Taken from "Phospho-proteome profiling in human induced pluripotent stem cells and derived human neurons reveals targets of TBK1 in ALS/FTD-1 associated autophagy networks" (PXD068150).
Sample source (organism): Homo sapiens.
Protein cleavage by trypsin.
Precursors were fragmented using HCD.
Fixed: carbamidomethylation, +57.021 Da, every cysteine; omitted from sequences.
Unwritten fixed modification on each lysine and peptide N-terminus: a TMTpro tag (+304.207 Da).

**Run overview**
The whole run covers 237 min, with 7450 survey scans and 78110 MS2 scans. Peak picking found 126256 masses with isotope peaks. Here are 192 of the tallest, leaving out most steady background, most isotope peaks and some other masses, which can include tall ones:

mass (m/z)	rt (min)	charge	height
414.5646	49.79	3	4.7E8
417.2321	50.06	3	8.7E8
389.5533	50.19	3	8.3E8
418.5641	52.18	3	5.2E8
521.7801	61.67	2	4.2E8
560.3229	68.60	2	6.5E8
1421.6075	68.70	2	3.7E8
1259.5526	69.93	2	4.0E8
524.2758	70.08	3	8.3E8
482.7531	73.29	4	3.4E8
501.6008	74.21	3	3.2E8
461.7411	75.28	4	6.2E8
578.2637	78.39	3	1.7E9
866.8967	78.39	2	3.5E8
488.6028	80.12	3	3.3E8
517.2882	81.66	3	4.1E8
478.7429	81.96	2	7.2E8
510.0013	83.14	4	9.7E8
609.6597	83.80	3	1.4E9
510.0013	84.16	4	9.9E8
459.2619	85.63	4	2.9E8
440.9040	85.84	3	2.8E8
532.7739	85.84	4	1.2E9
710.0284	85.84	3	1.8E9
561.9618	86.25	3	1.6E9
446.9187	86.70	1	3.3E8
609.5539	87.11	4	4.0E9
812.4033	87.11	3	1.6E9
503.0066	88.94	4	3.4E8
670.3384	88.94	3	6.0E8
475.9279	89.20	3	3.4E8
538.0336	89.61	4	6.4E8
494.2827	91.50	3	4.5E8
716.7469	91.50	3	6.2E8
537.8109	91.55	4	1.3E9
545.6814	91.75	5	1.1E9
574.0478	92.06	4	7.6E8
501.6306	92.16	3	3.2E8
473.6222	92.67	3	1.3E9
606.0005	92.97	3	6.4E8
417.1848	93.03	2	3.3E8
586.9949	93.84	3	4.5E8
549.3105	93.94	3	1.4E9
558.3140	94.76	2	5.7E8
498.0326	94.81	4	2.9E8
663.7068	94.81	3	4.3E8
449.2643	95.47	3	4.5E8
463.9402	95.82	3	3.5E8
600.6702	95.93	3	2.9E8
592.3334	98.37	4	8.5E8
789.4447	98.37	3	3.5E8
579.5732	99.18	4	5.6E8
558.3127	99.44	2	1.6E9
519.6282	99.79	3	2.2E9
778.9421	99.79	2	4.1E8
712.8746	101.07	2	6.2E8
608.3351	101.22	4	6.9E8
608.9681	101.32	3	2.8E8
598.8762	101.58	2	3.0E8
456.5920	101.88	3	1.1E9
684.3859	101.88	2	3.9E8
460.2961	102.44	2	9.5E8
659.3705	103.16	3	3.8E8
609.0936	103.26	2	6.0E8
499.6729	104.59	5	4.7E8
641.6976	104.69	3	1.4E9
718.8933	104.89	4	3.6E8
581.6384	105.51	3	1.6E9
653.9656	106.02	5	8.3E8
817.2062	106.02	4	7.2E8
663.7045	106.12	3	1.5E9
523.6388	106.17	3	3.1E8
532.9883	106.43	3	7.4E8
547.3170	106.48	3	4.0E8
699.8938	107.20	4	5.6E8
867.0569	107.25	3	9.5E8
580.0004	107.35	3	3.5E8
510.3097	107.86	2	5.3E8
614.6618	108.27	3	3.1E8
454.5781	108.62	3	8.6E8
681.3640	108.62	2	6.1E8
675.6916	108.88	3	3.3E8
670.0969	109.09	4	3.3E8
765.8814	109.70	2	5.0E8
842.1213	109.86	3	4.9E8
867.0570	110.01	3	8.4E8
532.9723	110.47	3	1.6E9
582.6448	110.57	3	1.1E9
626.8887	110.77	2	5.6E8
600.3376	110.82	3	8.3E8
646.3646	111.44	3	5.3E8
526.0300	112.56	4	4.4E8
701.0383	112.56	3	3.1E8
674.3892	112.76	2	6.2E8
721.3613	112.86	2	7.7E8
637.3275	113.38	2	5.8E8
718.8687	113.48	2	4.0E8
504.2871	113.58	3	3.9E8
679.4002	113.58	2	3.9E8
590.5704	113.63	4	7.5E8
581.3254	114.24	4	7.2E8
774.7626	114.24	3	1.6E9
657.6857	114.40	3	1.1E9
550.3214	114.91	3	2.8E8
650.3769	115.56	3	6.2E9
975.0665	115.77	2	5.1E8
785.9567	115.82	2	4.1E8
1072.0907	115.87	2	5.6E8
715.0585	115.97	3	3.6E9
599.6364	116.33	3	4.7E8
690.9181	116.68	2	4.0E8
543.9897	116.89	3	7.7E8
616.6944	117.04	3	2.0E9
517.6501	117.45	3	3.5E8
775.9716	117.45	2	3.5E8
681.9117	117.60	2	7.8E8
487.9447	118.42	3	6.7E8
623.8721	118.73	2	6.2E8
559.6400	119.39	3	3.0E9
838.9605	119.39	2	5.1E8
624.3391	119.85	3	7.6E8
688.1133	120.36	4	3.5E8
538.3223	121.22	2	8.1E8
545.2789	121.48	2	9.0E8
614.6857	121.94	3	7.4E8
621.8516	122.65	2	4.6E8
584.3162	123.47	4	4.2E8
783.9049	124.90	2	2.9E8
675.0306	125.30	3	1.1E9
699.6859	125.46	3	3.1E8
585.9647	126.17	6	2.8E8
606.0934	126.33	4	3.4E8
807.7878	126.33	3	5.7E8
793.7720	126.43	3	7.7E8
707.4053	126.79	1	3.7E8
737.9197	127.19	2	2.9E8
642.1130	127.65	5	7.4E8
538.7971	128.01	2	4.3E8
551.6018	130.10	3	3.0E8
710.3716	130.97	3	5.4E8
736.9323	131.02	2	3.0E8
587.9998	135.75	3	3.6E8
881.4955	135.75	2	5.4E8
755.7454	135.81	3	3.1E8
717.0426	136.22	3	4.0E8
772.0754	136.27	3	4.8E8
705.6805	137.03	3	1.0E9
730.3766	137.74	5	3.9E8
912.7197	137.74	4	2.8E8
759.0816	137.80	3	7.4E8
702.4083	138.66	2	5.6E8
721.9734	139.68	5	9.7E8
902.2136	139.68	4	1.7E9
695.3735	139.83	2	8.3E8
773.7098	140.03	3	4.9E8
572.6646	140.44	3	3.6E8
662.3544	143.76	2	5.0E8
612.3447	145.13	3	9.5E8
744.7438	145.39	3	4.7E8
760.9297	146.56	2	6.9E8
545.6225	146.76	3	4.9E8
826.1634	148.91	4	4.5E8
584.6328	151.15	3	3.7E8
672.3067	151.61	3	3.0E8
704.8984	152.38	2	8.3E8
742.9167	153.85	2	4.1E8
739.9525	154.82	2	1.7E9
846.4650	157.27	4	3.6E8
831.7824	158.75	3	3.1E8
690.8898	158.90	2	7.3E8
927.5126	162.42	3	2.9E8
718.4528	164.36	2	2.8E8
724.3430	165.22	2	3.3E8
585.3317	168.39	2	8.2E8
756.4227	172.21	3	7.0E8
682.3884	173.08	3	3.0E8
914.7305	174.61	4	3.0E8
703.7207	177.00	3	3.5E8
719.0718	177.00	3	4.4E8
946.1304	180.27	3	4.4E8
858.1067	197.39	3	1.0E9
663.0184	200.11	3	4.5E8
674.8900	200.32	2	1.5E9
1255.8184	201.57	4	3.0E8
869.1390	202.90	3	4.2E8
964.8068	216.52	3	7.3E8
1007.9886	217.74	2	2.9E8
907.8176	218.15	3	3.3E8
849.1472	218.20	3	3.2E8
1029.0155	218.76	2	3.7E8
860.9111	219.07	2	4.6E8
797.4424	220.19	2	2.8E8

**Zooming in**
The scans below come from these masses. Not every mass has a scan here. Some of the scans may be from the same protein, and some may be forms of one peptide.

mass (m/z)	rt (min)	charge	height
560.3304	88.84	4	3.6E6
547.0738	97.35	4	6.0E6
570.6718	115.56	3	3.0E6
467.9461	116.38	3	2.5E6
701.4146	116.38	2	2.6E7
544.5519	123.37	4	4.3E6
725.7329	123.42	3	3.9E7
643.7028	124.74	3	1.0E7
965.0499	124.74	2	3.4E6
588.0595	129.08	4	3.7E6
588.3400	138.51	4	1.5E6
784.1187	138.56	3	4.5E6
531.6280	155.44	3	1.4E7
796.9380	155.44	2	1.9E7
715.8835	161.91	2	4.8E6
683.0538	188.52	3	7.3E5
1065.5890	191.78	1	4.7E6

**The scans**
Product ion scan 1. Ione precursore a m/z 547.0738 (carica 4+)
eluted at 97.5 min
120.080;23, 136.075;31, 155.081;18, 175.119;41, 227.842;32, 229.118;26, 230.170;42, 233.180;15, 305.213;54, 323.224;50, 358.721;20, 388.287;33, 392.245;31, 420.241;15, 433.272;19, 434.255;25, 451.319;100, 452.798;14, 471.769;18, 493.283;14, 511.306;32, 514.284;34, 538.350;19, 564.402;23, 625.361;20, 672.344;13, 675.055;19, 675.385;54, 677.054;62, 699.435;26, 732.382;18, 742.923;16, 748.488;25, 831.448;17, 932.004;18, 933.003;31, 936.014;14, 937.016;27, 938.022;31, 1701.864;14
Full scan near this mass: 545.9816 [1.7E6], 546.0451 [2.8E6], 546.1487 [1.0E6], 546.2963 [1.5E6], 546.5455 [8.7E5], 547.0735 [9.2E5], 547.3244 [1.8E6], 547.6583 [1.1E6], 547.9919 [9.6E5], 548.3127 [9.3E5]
Peak annotations: {"451.319": "y1", "538.350": "y2", "748.488": "y4", "452.798": "y5(2+)", "420.241": "b1", "392.245": "a1", "305.213": "intact tag"}
Best hit: DKQDADRPLSK (99%)
Protein: Centrosomal protein of 170 kDa (CEP170, Q5SW79)

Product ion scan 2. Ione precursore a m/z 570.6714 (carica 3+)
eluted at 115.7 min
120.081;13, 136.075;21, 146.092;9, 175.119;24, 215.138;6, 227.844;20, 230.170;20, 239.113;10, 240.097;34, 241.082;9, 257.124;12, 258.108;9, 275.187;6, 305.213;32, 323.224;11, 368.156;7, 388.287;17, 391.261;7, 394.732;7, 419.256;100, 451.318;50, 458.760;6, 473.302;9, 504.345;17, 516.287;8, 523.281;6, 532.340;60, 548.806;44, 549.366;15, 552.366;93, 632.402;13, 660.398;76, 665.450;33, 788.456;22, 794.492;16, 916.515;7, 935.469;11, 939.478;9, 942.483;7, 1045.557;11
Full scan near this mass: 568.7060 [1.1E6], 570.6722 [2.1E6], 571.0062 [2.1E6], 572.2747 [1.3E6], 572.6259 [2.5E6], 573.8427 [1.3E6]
Peak annotations: {"451.318": "y1", "552.366": "y2", "665.450": "y3", "794.492": "y4", "419.256": "b1", "532.340": "b2", "660.398": "b3", "788.456": "b4", "916.515": "b5", "1045.557": "b6", "391.261": "a1", "504.345": "a2", "632.402": "a3", "215.138": "int. IT", "240.097": "int. QE-H2O", "257.124": "int. QQ", "258.108": "int. QE", "305.213": "intact tag"}
Best hit: NLQQQEITK (99%)
Protein: Isoform 3 of Kinesin-like protein KIF1B (KIF1B, O60333-3)

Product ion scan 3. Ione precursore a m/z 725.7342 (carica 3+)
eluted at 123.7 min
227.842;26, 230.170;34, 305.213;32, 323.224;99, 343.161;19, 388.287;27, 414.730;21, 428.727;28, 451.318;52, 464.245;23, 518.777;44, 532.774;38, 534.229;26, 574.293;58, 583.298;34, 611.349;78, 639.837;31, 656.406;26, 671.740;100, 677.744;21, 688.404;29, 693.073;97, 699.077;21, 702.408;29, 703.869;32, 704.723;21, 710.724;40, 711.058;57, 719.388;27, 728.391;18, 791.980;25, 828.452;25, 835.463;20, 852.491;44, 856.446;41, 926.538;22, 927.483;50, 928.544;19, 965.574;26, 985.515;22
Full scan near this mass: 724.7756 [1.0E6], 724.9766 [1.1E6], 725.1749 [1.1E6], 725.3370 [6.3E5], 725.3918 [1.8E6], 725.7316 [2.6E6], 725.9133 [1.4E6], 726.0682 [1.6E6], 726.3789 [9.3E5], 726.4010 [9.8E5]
Peak annotations: {"451.318": "y1", "688.404": "y9(2+)", "828.452": "y11(2+)", "656.406": "y9-CH4SO(2+)", "702.408": "b4-H3PO4", "693.073": "prec-H3PO4(3+)", "305.213": "intact tag"}
Best hit: QSLS(+79.97)PM(+15.99)SQRPVLK (55%); else QS(+79.97)LSPM(+15.99)SQRPVLK (30%)
Protein: Protein diaphanous homolog 3 (DIAPH3, Q9NSV4)

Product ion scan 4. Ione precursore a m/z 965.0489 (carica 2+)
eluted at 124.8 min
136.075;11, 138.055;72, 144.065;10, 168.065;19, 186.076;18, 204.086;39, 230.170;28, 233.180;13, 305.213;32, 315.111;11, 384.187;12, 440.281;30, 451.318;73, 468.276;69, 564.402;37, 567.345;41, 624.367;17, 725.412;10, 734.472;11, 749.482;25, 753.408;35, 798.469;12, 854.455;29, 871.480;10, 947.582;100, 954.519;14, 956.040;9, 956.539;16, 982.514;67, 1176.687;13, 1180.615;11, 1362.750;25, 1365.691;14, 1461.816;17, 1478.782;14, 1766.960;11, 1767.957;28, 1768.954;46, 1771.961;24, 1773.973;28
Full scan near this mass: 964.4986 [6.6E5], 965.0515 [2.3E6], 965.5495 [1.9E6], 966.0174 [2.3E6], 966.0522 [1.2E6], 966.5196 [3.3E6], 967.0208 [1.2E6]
Peak annotations: {"451.318": "y1", "564.402": "y2", "749.482": "y4", "947.582": "y6", "1176.687": "y8", "1362.750": "y10", "1461.816": "y11", "468.276": "b1", "567.345": "b2", "624.367": "b3", "753.408": "b4", "854.455": "b5", "982.514": "b6", "1180.615": "b8", "1365.691": "b10", "1478.782": "b11", "440.281": "a1", "725.412": "a4", "954.519": "a6", "956.040": "prec-H2O(2+)", "956.539": "prec-NH3(2+)", "384.187": "int. QPTG", "136.075": "Imm-Y", "305.213": "intact tag"}
Best hit: YVGETQPTGQIK (99%)
Protein: Deoxynucleoside triphosphate triphosphohydrolase SAMHD1 (SAMHD1, Q9Y3Z3)

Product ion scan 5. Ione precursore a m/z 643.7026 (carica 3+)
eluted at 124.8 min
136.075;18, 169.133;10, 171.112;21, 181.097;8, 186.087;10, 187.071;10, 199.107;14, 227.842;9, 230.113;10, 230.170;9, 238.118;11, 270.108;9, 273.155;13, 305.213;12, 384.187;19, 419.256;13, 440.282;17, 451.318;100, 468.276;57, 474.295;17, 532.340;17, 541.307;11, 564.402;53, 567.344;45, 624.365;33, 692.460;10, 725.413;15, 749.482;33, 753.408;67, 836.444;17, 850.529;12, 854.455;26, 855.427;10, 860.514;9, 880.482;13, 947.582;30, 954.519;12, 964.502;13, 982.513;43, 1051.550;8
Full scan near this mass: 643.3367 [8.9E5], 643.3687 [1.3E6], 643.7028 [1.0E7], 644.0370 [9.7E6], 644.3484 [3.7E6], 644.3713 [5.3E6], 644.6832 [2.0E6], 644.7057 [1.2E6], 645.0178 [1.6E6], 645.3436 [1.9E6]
The same neutral mass as scan 4, at another charge and at about the same time. The peaks in common include scan 4's b3, b4, b5, b6, y1, y2, y4 and y6.
Peak annotations: {"451.318": "y1", "564.402": "y2", "692.460": "y3", "749.482": "y4", "850.529": "y5", "947.582": "y6", "474.295": "y6(2+)", "468.276": "b1", "567.344": "b2", "624.365": "b3", "753.408": "b4", "854.455": "b5", "982.513": "b6", "836.444": "b5-H2O", "964.502": "b6-H2O", "440.282": "a1", "725.413": "a4", "954.519": "a6", "171.112": "int. PT-CO", "181.097": "int. PT-H2O", "186.087": "int. GQ", "187.071": "int. GE", "199.107": "int. PT", "230.113": "int. TQ", "384.187": "int. QPTG", "136.075": "Imm-Y", "305.213": "intact tag"}
Best hit: YVGETQPTGQIK (99%)
Protein: Deoxynucleoside triphosphate triphosphohydrolase SAMHD1 (SAMHD1, Q9Y3Z3)

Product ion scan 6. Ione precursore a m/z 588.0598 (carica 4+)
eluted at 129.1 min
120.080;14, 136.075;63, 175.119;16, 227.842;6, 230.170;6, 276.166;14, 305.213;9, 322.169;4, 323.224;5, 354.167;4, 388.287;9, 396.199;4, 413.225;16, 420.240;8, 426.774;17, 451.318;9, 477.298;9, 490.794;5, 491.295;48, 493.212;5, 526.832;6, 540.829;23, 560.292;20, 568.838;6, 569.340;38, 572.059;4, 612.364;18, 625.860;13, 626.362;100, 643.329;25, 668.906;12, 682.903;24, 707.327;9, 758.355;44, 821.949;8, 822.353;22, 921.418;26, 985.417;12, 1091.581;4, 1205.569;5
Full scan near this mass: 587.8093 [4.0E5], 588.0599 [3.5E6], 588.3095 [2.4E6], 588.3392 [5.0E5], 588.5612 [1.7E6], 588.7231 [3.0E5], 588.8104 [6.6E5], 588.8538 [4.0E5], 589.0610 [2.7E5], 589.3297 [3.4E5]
Peak annotations: {"175.119": "y1", "276.166": "y2", "413.225": "y3", "560.292": "y4", "707.327": "y5", "354.167": "y5(2+)", "822.353": "y6", "985.417": "y7", "493.212": "y7(2+)", "420.240": "b1", "426.774": "b2(2+)", "491.295": "b3(2+)", "540.829": "b4(2+)", "569.340": "b5(2+)", "626.362": "b6(2+)", "682.903": "b7(2+)", "821.949": "b9(2+)", "396.199": "y3-NH3", "643.329": "y5-CH4SO", "322.169": "y5-CH4SO(2+)", "758.355": "y6-CH4SO", "921.418": "y7-CH4SO", "1205.569": "y10-CH4SO", "572.059": "prec-CH4SO(4+)", "120.080": "Imm-F", "136.075": "Imm-Y", "305.213": "intact tag"}
Best hit: DKEVGNLYDM(+15.99)FHTR (99%)
Protein: Deoxynucleoside triphosphate triphosphohydrolase SAMHD1 (SAMHD1, Q9Y3Z3)

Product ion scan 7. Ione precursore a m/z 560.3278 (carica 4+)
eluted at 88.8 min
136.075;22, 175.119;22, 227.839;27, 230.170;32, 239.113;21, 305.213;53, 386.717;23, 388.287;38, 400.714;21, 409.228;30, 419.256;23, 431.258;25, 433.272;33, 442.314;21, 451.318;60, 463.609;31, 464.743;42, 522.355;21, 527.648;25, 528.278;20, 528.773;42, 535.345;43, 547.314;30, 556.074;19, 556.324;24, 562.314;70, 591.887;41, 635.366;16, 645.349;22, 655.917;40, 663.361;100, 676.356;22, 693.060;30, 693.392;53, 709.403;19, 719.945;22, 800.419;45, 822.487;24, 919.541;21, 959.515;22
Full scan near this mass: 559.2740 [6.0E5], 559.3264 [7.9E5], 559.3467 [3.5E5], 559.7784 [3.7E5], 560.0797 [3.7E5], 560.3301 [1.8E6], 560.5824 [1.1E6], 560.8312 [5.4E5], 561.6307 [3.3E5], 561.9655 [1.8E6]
Peak annotations: {"451.318": "y1", "442.314": "y2(2+)", "535.345": "y4(2+)", "591.887": "y5(2+)", "655.917": "y6(2+)", "719.945": "y7(2+)", "433.272": "b1", "562.314": "b2", "663.361": "b3", "800.419": "b4", "400.714": "b4(2+)", "464.743": "b5(2+)", "528.773": "b6(2+)", "645.349": "b3-H2O", "635.366": "a3", "556.074": "prec-NH3(4+)", "239.113": "int. TH", "305.213": "intact tag", "556.324": "prec-NH3(4+) M+1"}
Best hit: QETHQQLADKK (90%)
Protein: Small ribosomal subunit protein uS5m (MRPS5, P82675)

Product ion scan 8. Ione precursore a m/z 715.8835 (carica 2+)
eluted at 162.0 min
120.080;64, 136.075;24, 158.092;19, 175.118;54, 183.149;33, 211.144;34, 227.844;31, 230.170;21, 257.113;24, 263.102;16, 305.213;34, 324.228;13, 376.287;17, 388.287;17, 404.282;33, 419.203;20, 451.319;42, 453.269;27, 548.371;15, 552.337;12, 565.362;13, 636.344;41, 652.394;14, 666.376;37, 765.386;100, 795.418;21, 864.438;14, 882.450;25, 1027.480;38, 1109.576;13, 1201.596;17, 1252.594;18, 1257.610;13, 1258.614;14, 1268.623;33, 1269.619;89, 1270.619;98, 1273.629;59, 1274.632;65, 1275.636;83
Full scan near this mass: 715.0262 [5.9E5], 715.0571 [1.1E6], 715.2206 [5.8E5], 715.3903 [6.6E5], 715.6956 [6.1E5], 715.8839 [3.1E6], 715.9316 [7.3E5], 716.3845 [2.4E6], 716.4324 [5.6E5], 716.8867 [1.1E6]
Peak annotations: {"175.118": "y1", "636.344": "y5", "765.386": "y6", "1027.480": "y8", "404.282": "b1", "666.376": "b3", "795.418": "b4", "882.450": "b5", "1109.576": "b7", "158.092": "y1-NH3", "419.203": "y3-NH3", "864.438": "b5-H2O", "376.287": "a1", "120.080": "Imm-F", "305.213": "intact tag"}
Best hit: VFDESLNFR (99%)
Protein: Centrosomal protein of 170 kDa (CEP170, Q5SW79)

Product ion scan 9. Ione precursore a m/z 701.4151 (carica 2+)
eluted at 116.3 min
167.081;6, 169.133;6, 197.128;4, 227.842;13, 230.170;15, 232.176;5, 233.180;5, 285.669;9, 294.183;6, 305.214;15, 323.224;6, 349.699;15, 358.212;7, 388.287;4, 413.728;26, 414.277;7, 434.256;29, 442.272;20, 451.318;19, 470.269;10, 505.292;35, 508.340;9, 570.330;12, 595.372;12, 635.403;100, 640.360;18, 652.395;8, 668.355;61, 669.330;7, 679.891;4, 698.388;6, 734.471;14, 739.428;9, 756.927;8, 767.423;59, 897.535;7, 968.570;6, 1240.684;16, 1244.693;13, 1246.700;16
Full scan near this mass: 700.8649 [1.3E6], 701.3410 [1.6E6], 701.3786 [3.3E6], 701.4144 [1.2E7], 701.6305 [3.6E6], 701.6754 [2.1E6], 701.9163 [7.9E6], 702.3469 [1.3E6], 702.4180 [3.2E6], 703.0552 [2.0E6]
Peak annotations: {"451.318": "y1", "635.403": "y3", "734.471": "y4", "897.535": "y5", "968.570": "y6", "434.256": "b1", "505.292": "b2", "668.355": "b3", "767.423": "b4", "640.360": "a3", "739.428": "a4", "169.133": "int. VP-CO", "197.128": "int. VP", "305.214": "intact tag"}
Best hit: EAYVPSK (99%)
Protein: Coronin-1B (CORO1B, Q9BR76)

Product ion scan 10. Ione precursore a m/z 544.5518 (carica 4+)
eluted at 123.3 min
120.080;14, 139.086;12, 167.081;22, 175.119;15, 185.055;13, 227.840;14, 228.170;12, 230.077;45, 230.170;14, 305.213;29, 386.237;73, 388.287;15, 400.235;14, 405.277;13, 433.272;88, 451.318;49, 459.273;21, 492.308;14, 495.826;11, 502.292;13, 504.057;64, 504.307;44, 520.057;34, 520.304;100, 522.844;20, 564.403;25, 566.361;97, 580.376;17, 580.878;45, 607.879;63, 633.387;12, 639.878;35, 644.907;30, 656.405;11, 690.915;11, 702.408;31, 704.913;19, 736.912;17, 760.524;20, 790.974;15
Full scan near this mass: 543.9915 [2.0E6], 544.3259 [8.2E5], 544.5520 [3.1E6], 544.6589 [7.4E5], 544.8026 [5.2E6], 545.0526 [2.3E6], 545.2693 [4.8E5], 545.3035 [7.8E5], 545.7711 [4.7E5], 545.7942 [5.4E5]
Peak annotations: {"451.318": "y1", "564.403": "y2", "760.524": "y4", "522.844": "y6(2+)", "566.361": "y7(2+)", "639.878": "y8(2+)", "459.273": "y9(3+)", "433.272": "b1", "520.304": "b2", "633.387": "b3", "607.879": "y8-CH4SO(2+)", "502.292": "b2-H2O", "702.408": "b4-H3PO4", "405.277": "a1", "492.308": "a2", "520.057": "prec-H3PO4(4+)", "305.213": "intact tag"}
Best hit: QSLS(+79.97)PM(+15.99)SQRPVLK (99%)
Protein: Protein diaphanous homolog 3 (DIAPH3, Q9NSV4)

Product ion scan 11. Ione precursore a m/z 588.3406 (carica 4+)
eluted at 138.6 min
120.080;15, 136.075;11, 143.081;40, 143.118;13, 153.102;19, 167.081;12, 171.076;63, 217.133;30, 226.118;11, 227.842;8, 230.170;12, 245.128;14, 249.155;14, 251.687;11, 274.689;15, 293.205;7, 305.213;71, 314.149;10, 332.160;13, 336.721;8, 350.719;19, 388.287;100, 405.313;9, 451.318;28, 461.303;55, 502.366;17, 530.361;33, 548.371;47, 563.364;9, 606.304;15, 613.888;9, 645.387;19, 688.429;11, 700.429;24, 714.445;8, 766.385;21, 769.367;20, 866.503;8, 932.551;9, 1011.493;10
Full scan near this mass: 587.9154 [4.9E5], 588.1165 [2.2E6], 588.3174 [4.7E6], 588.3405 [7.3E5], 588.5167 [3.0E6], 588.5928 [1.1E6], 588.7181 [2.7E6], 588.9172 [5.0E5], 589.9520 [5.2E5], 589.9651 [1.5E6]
Peak annotations: {"451.318": "y1", "563.364": "y6(2+)", "613.888": "y7(2+)", "606.304": "b3", "769.367": "b4", "1011.493": "b6", "136.075": "Imm-Y", "305.213": "intact tag"}
Best hit: ADDYIEITGAGGKK (90%)
Protein: Deoxynucleoside triphosphate triphosphohydrolase SAMHD1 (SAMHD1, Q9Y3Z3)

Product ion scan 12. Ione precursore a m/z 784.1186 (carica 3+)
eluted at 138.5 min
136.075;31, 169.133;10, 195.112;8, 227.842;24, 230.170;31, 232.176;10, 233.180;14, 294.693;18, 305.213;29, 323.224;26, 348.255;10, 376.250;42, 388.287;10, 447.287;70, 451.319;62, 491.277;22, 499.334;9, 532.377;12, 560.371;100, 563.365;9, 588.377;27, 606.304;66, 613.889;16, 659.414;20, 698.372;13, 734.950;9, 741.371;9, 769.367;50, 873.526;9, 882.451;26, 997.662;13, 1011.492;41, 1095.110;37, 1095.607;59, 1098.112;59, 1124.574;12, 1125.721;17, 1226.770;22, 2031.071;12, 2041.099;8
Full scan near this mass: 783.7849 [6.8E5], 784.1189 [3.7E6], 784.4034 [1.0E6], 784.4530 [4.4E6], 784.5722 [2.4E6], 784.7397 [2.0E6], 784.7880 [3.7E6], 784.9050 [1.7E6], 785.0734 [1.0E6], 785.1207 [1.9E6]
Same neutral mass as scan 11, at another charge and at about the same time. Recurring here: scan 11's b3, b4, b6, y1, y6(2+) and y7(2+).
Peak annotations: {"451.319": "y1", "997.662": "y4", "499.334": "y4(2+)", "1125.721": "y6", "563.365": "y6(2+)", "1226.770": "y7", "613.889": "y7(2+)", "734.950": "y9(2+)", "376.250": "b1", "491.277": "b2", "606.304": "b3", "769.367": "b4", "882.451": "b5", "1011.492": "b6", "1124.574": "b7", "348.255": "a1", "741.371": "a4", "136.075": "Imm-Y", "305.213": "intact tag"}
Best hit: ADDYIEITGAGGKK (99%)
Protein: Deoxynucleoside triphosphate triphosphohydrolase SAMHD1 (SAMHD1, Q9Y3Z3)

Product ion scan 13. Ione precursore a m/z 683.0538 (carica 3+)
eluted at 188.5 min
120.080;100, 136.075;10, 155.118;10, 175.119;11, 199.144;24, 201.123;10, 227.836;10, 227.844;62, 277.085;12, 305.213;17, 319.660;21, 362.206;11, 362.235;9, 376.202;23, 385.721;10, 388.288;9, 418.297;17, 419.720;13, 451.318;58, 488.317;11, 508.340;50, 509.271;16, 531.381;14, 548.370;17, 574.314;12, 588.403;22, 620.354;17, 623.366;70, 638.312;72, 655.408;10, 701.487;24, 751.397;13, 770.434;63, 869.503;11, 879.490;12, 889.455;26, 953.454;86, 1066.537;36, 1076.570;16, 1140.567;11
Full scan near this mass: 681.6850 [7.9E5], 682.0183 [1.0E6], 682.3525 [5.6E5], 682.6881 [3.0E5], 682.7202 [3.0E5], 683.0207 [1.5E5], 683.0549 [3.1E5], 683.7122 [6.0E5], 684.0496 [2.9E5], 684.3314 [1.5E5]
Peak annotations: {"451.318": "y1", "508.340": "y2", "362.235": "b1", "509.271": "b2", "638.312": "b3", "751.397": "b4", "953.454": "b6", "1066.537": "b7", "574.314": "b3-CH4SO", "889.455": "b6-CH4SO", "201.123": "int. LS", "277.085": "int. M(+15.99)E", "120.080": "Imm-F", "305.213": "intact tag"}
Best hit: GM(+15.99)ELSDLIVFNGK (98%)
Protein: Soluble calcium-activated nucleotidase 1 (CANT1, Q8WVQ1)
Probable second peptide in the scan: IIGIM(+15.99)EEVADGFK (3+), giving b2 531.381, b3 588.403, y3 655.408, b4 701.487, y4 770.434

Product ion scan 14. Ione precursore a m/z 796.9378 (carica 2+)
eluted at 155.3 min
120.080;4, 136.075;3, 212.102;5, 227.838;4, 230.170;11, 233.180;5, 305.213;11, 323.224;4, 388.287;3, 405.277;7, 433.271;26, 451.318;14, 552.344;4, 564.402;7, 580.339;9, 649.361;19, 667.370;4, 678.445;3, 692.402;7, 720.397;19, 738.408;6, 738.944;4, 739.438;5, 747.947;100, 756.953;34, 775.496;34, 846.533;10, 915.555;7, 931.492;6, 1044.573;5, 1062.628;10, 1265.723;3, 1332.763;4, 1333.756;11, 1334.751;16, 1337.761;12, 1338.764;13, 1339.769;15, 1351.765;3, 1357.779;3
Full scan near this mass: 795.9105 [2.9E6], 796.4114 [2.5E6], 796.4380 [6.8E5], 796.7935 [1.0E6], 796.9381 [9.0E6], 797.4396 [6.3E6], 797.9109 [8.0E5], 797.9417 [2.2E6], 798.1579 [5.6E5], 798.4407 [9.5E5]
Peak annotations: {"451.318": "y1", "564.402": "y2", "678.445": "y3", "775.496": "y4", "846.533": "y5", "433.271": "b1", "580.339": "b2", "915.555": "y6-H3PO4", "1062.628": "y7-H3PO4", "649.361": "b3-H3PO4", "720.397": "b4-H3PO4", "931.492": "b6-H3PO4", "1044.573": "b7-H3PO4", "405.277": "a1", "552.344": "a2", "747.947": "prec-H3PO4(2+)", "212.102": "int. PN", "120.080": "Imm-F", "305.213": "intact tag"}
Best hit: QFS(+79.97)APNLK (99%)
Protein: Isoform 3 of Kinesin-like protein KIF1B (KIF1B, O60333-3)

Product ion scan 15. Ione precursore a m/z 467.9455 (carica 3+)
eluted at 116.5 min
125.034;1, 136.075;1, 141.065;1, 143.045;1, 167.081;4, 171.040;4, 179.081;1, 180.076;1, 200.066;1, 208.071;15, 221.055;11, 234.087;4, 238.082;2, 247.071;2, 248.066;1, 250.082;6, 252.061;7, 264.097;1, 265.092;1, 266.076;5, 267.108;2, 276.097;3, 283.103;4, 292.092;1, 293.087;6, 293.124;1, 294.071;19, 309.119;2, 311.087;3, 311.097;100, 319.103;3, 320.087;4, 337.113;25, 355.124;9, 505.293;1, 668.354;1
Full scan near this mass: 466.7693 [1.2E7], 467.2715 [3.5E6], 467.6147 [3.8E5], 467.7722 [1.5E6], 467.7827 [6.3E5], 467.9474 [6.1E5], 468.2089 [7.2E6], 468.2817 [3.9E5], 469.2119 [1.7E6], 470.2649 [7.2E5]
Peak annotations: {"505.293": "b2", "668.354": "b3", "136.075": "Imm-Y"}
Best hit: EAYVPSK (85%)
Protein: Coronin-1B (CORO1B, Q9BR76)

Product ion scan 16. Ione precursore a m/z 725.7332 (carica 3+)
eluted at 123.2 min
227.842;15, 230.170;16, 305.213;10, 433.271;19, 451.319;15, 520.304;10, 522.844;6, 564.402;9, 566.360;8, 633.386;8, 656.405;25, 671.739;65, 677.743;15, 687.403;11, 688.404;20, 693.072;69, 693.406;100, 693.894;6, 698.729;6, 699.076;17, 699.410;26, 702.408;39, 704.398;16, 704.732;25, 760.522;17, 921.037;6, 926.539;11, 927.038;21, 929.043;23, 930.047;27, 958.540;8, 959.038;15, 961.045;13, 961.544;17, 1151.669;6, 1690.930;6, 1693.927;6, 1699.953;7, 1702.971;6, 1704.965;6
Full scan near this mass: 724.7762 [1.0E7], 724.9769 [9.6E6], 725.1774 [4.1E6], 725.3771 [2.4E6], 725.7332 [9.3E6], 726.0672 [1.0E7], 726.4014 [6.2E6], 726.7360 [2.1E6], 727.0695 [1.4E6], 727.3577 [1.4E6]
Same neutral mass as scan 10, at another charge and at about the same time. The peaks in common include scan 10's b1, b2, b3, y1, y2, y4, y6(2+) and y7(2+).
Peak annotations: {"451.319": "y1", "564.402": "y2", "760.522": "y4", "522.844": "y6(2+)", "566.360": "y7(2+)", "688.404": "y9(2+)", "433.271": "b1", "520.304": "b2", "633.386": "b3", "656.405": "y9-CH4SO(2+)", "702.408": "b4-H3PO4", "693.072": "prec-H3PO4(3+)", "704.398": "prec-CH4SO(3+)", "305.213": "intact tag", "693.406": "prec-H3PO4(3+) M+1", "704.732": "prec-CH4SO(3+) M+1"}
Best hit: QSLS(+79.97)PM(+15.99)SQRPVLK (99%)
Protein: Protein diaphanous homolog 3 (DIAPH3, Q9NSV4)

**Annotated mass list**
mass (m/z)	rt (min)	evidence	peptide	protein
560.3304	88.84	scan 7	QETHQQLADKK	MRPS5
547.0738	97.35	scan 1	DKQDADRPLSK	CEP170
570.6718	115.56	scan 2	NLQQQEITK	KIF1B
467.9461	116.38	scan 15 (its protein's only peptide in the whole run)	EAYVPSK	CORO1B (rests on one peptide)
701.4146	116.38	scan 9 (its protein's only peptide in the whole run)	EAYVPSK	CORO1B (rests on one peptide)
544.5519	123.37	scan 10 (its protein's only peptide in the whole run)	QSLS(+79.97)PM(+15.99)SQRPVLK	DIAPH3 (rests on one peptide)
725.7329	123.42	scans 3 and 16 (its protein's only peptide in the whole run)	QSLS(+79.97)PM(+15.99)SQRPVLK	DIAPH3 (rests on one peptide)
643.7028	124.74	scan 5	YVGETQPTGQIK	SAMHD1
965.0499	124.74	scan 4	YVGETQPTGQIK	SAMHD1
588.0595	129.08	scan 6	DKEVGNLYDM(+15.99)FHTR	SAMHD1
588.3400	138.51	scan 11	ADDYIEITGAGGKK	SAMHD1
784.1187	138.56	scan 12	ADDYIEITGAGGKK	SAMHD1
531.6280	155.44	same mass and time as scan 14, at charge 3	QFS(+79.97)APNLK	KIF1B
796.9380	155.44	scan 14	QFS(+79.97)APNLK	KIF1B
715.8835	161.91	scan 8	VFDESLNFR	CEP170
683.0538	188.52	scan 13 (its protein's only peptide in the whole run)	GM(+15.99)ELSDLIVFNGK	CANT1 (rests on one peptide)
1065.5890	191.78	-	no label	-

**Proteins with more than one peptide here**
- Scans 1 and 8: 2 peptides of Centrosomal protein of 170 kDa (CEP170, Q5SW79). These scans cover residues 690-700 and 1358-1366 of its 1584 residues.
- Scans 2 and 14: 2 peptides of Isoform 3 of Kinesin-like protein KIF1B (KIF1B, O60333-3). These scans cover residues 931-939 and 1139-1146 of its 1153 residues.
- Scans 4, 5, 6, 11 and 12: 3 peptides of Deoxynucleoside triphosphate triphosphohydrolase SAMHD1 (SAMHD1, Q9Y3Z3). These scans cover residues 353-366, 393-406 and 456-467 of its 626 residues.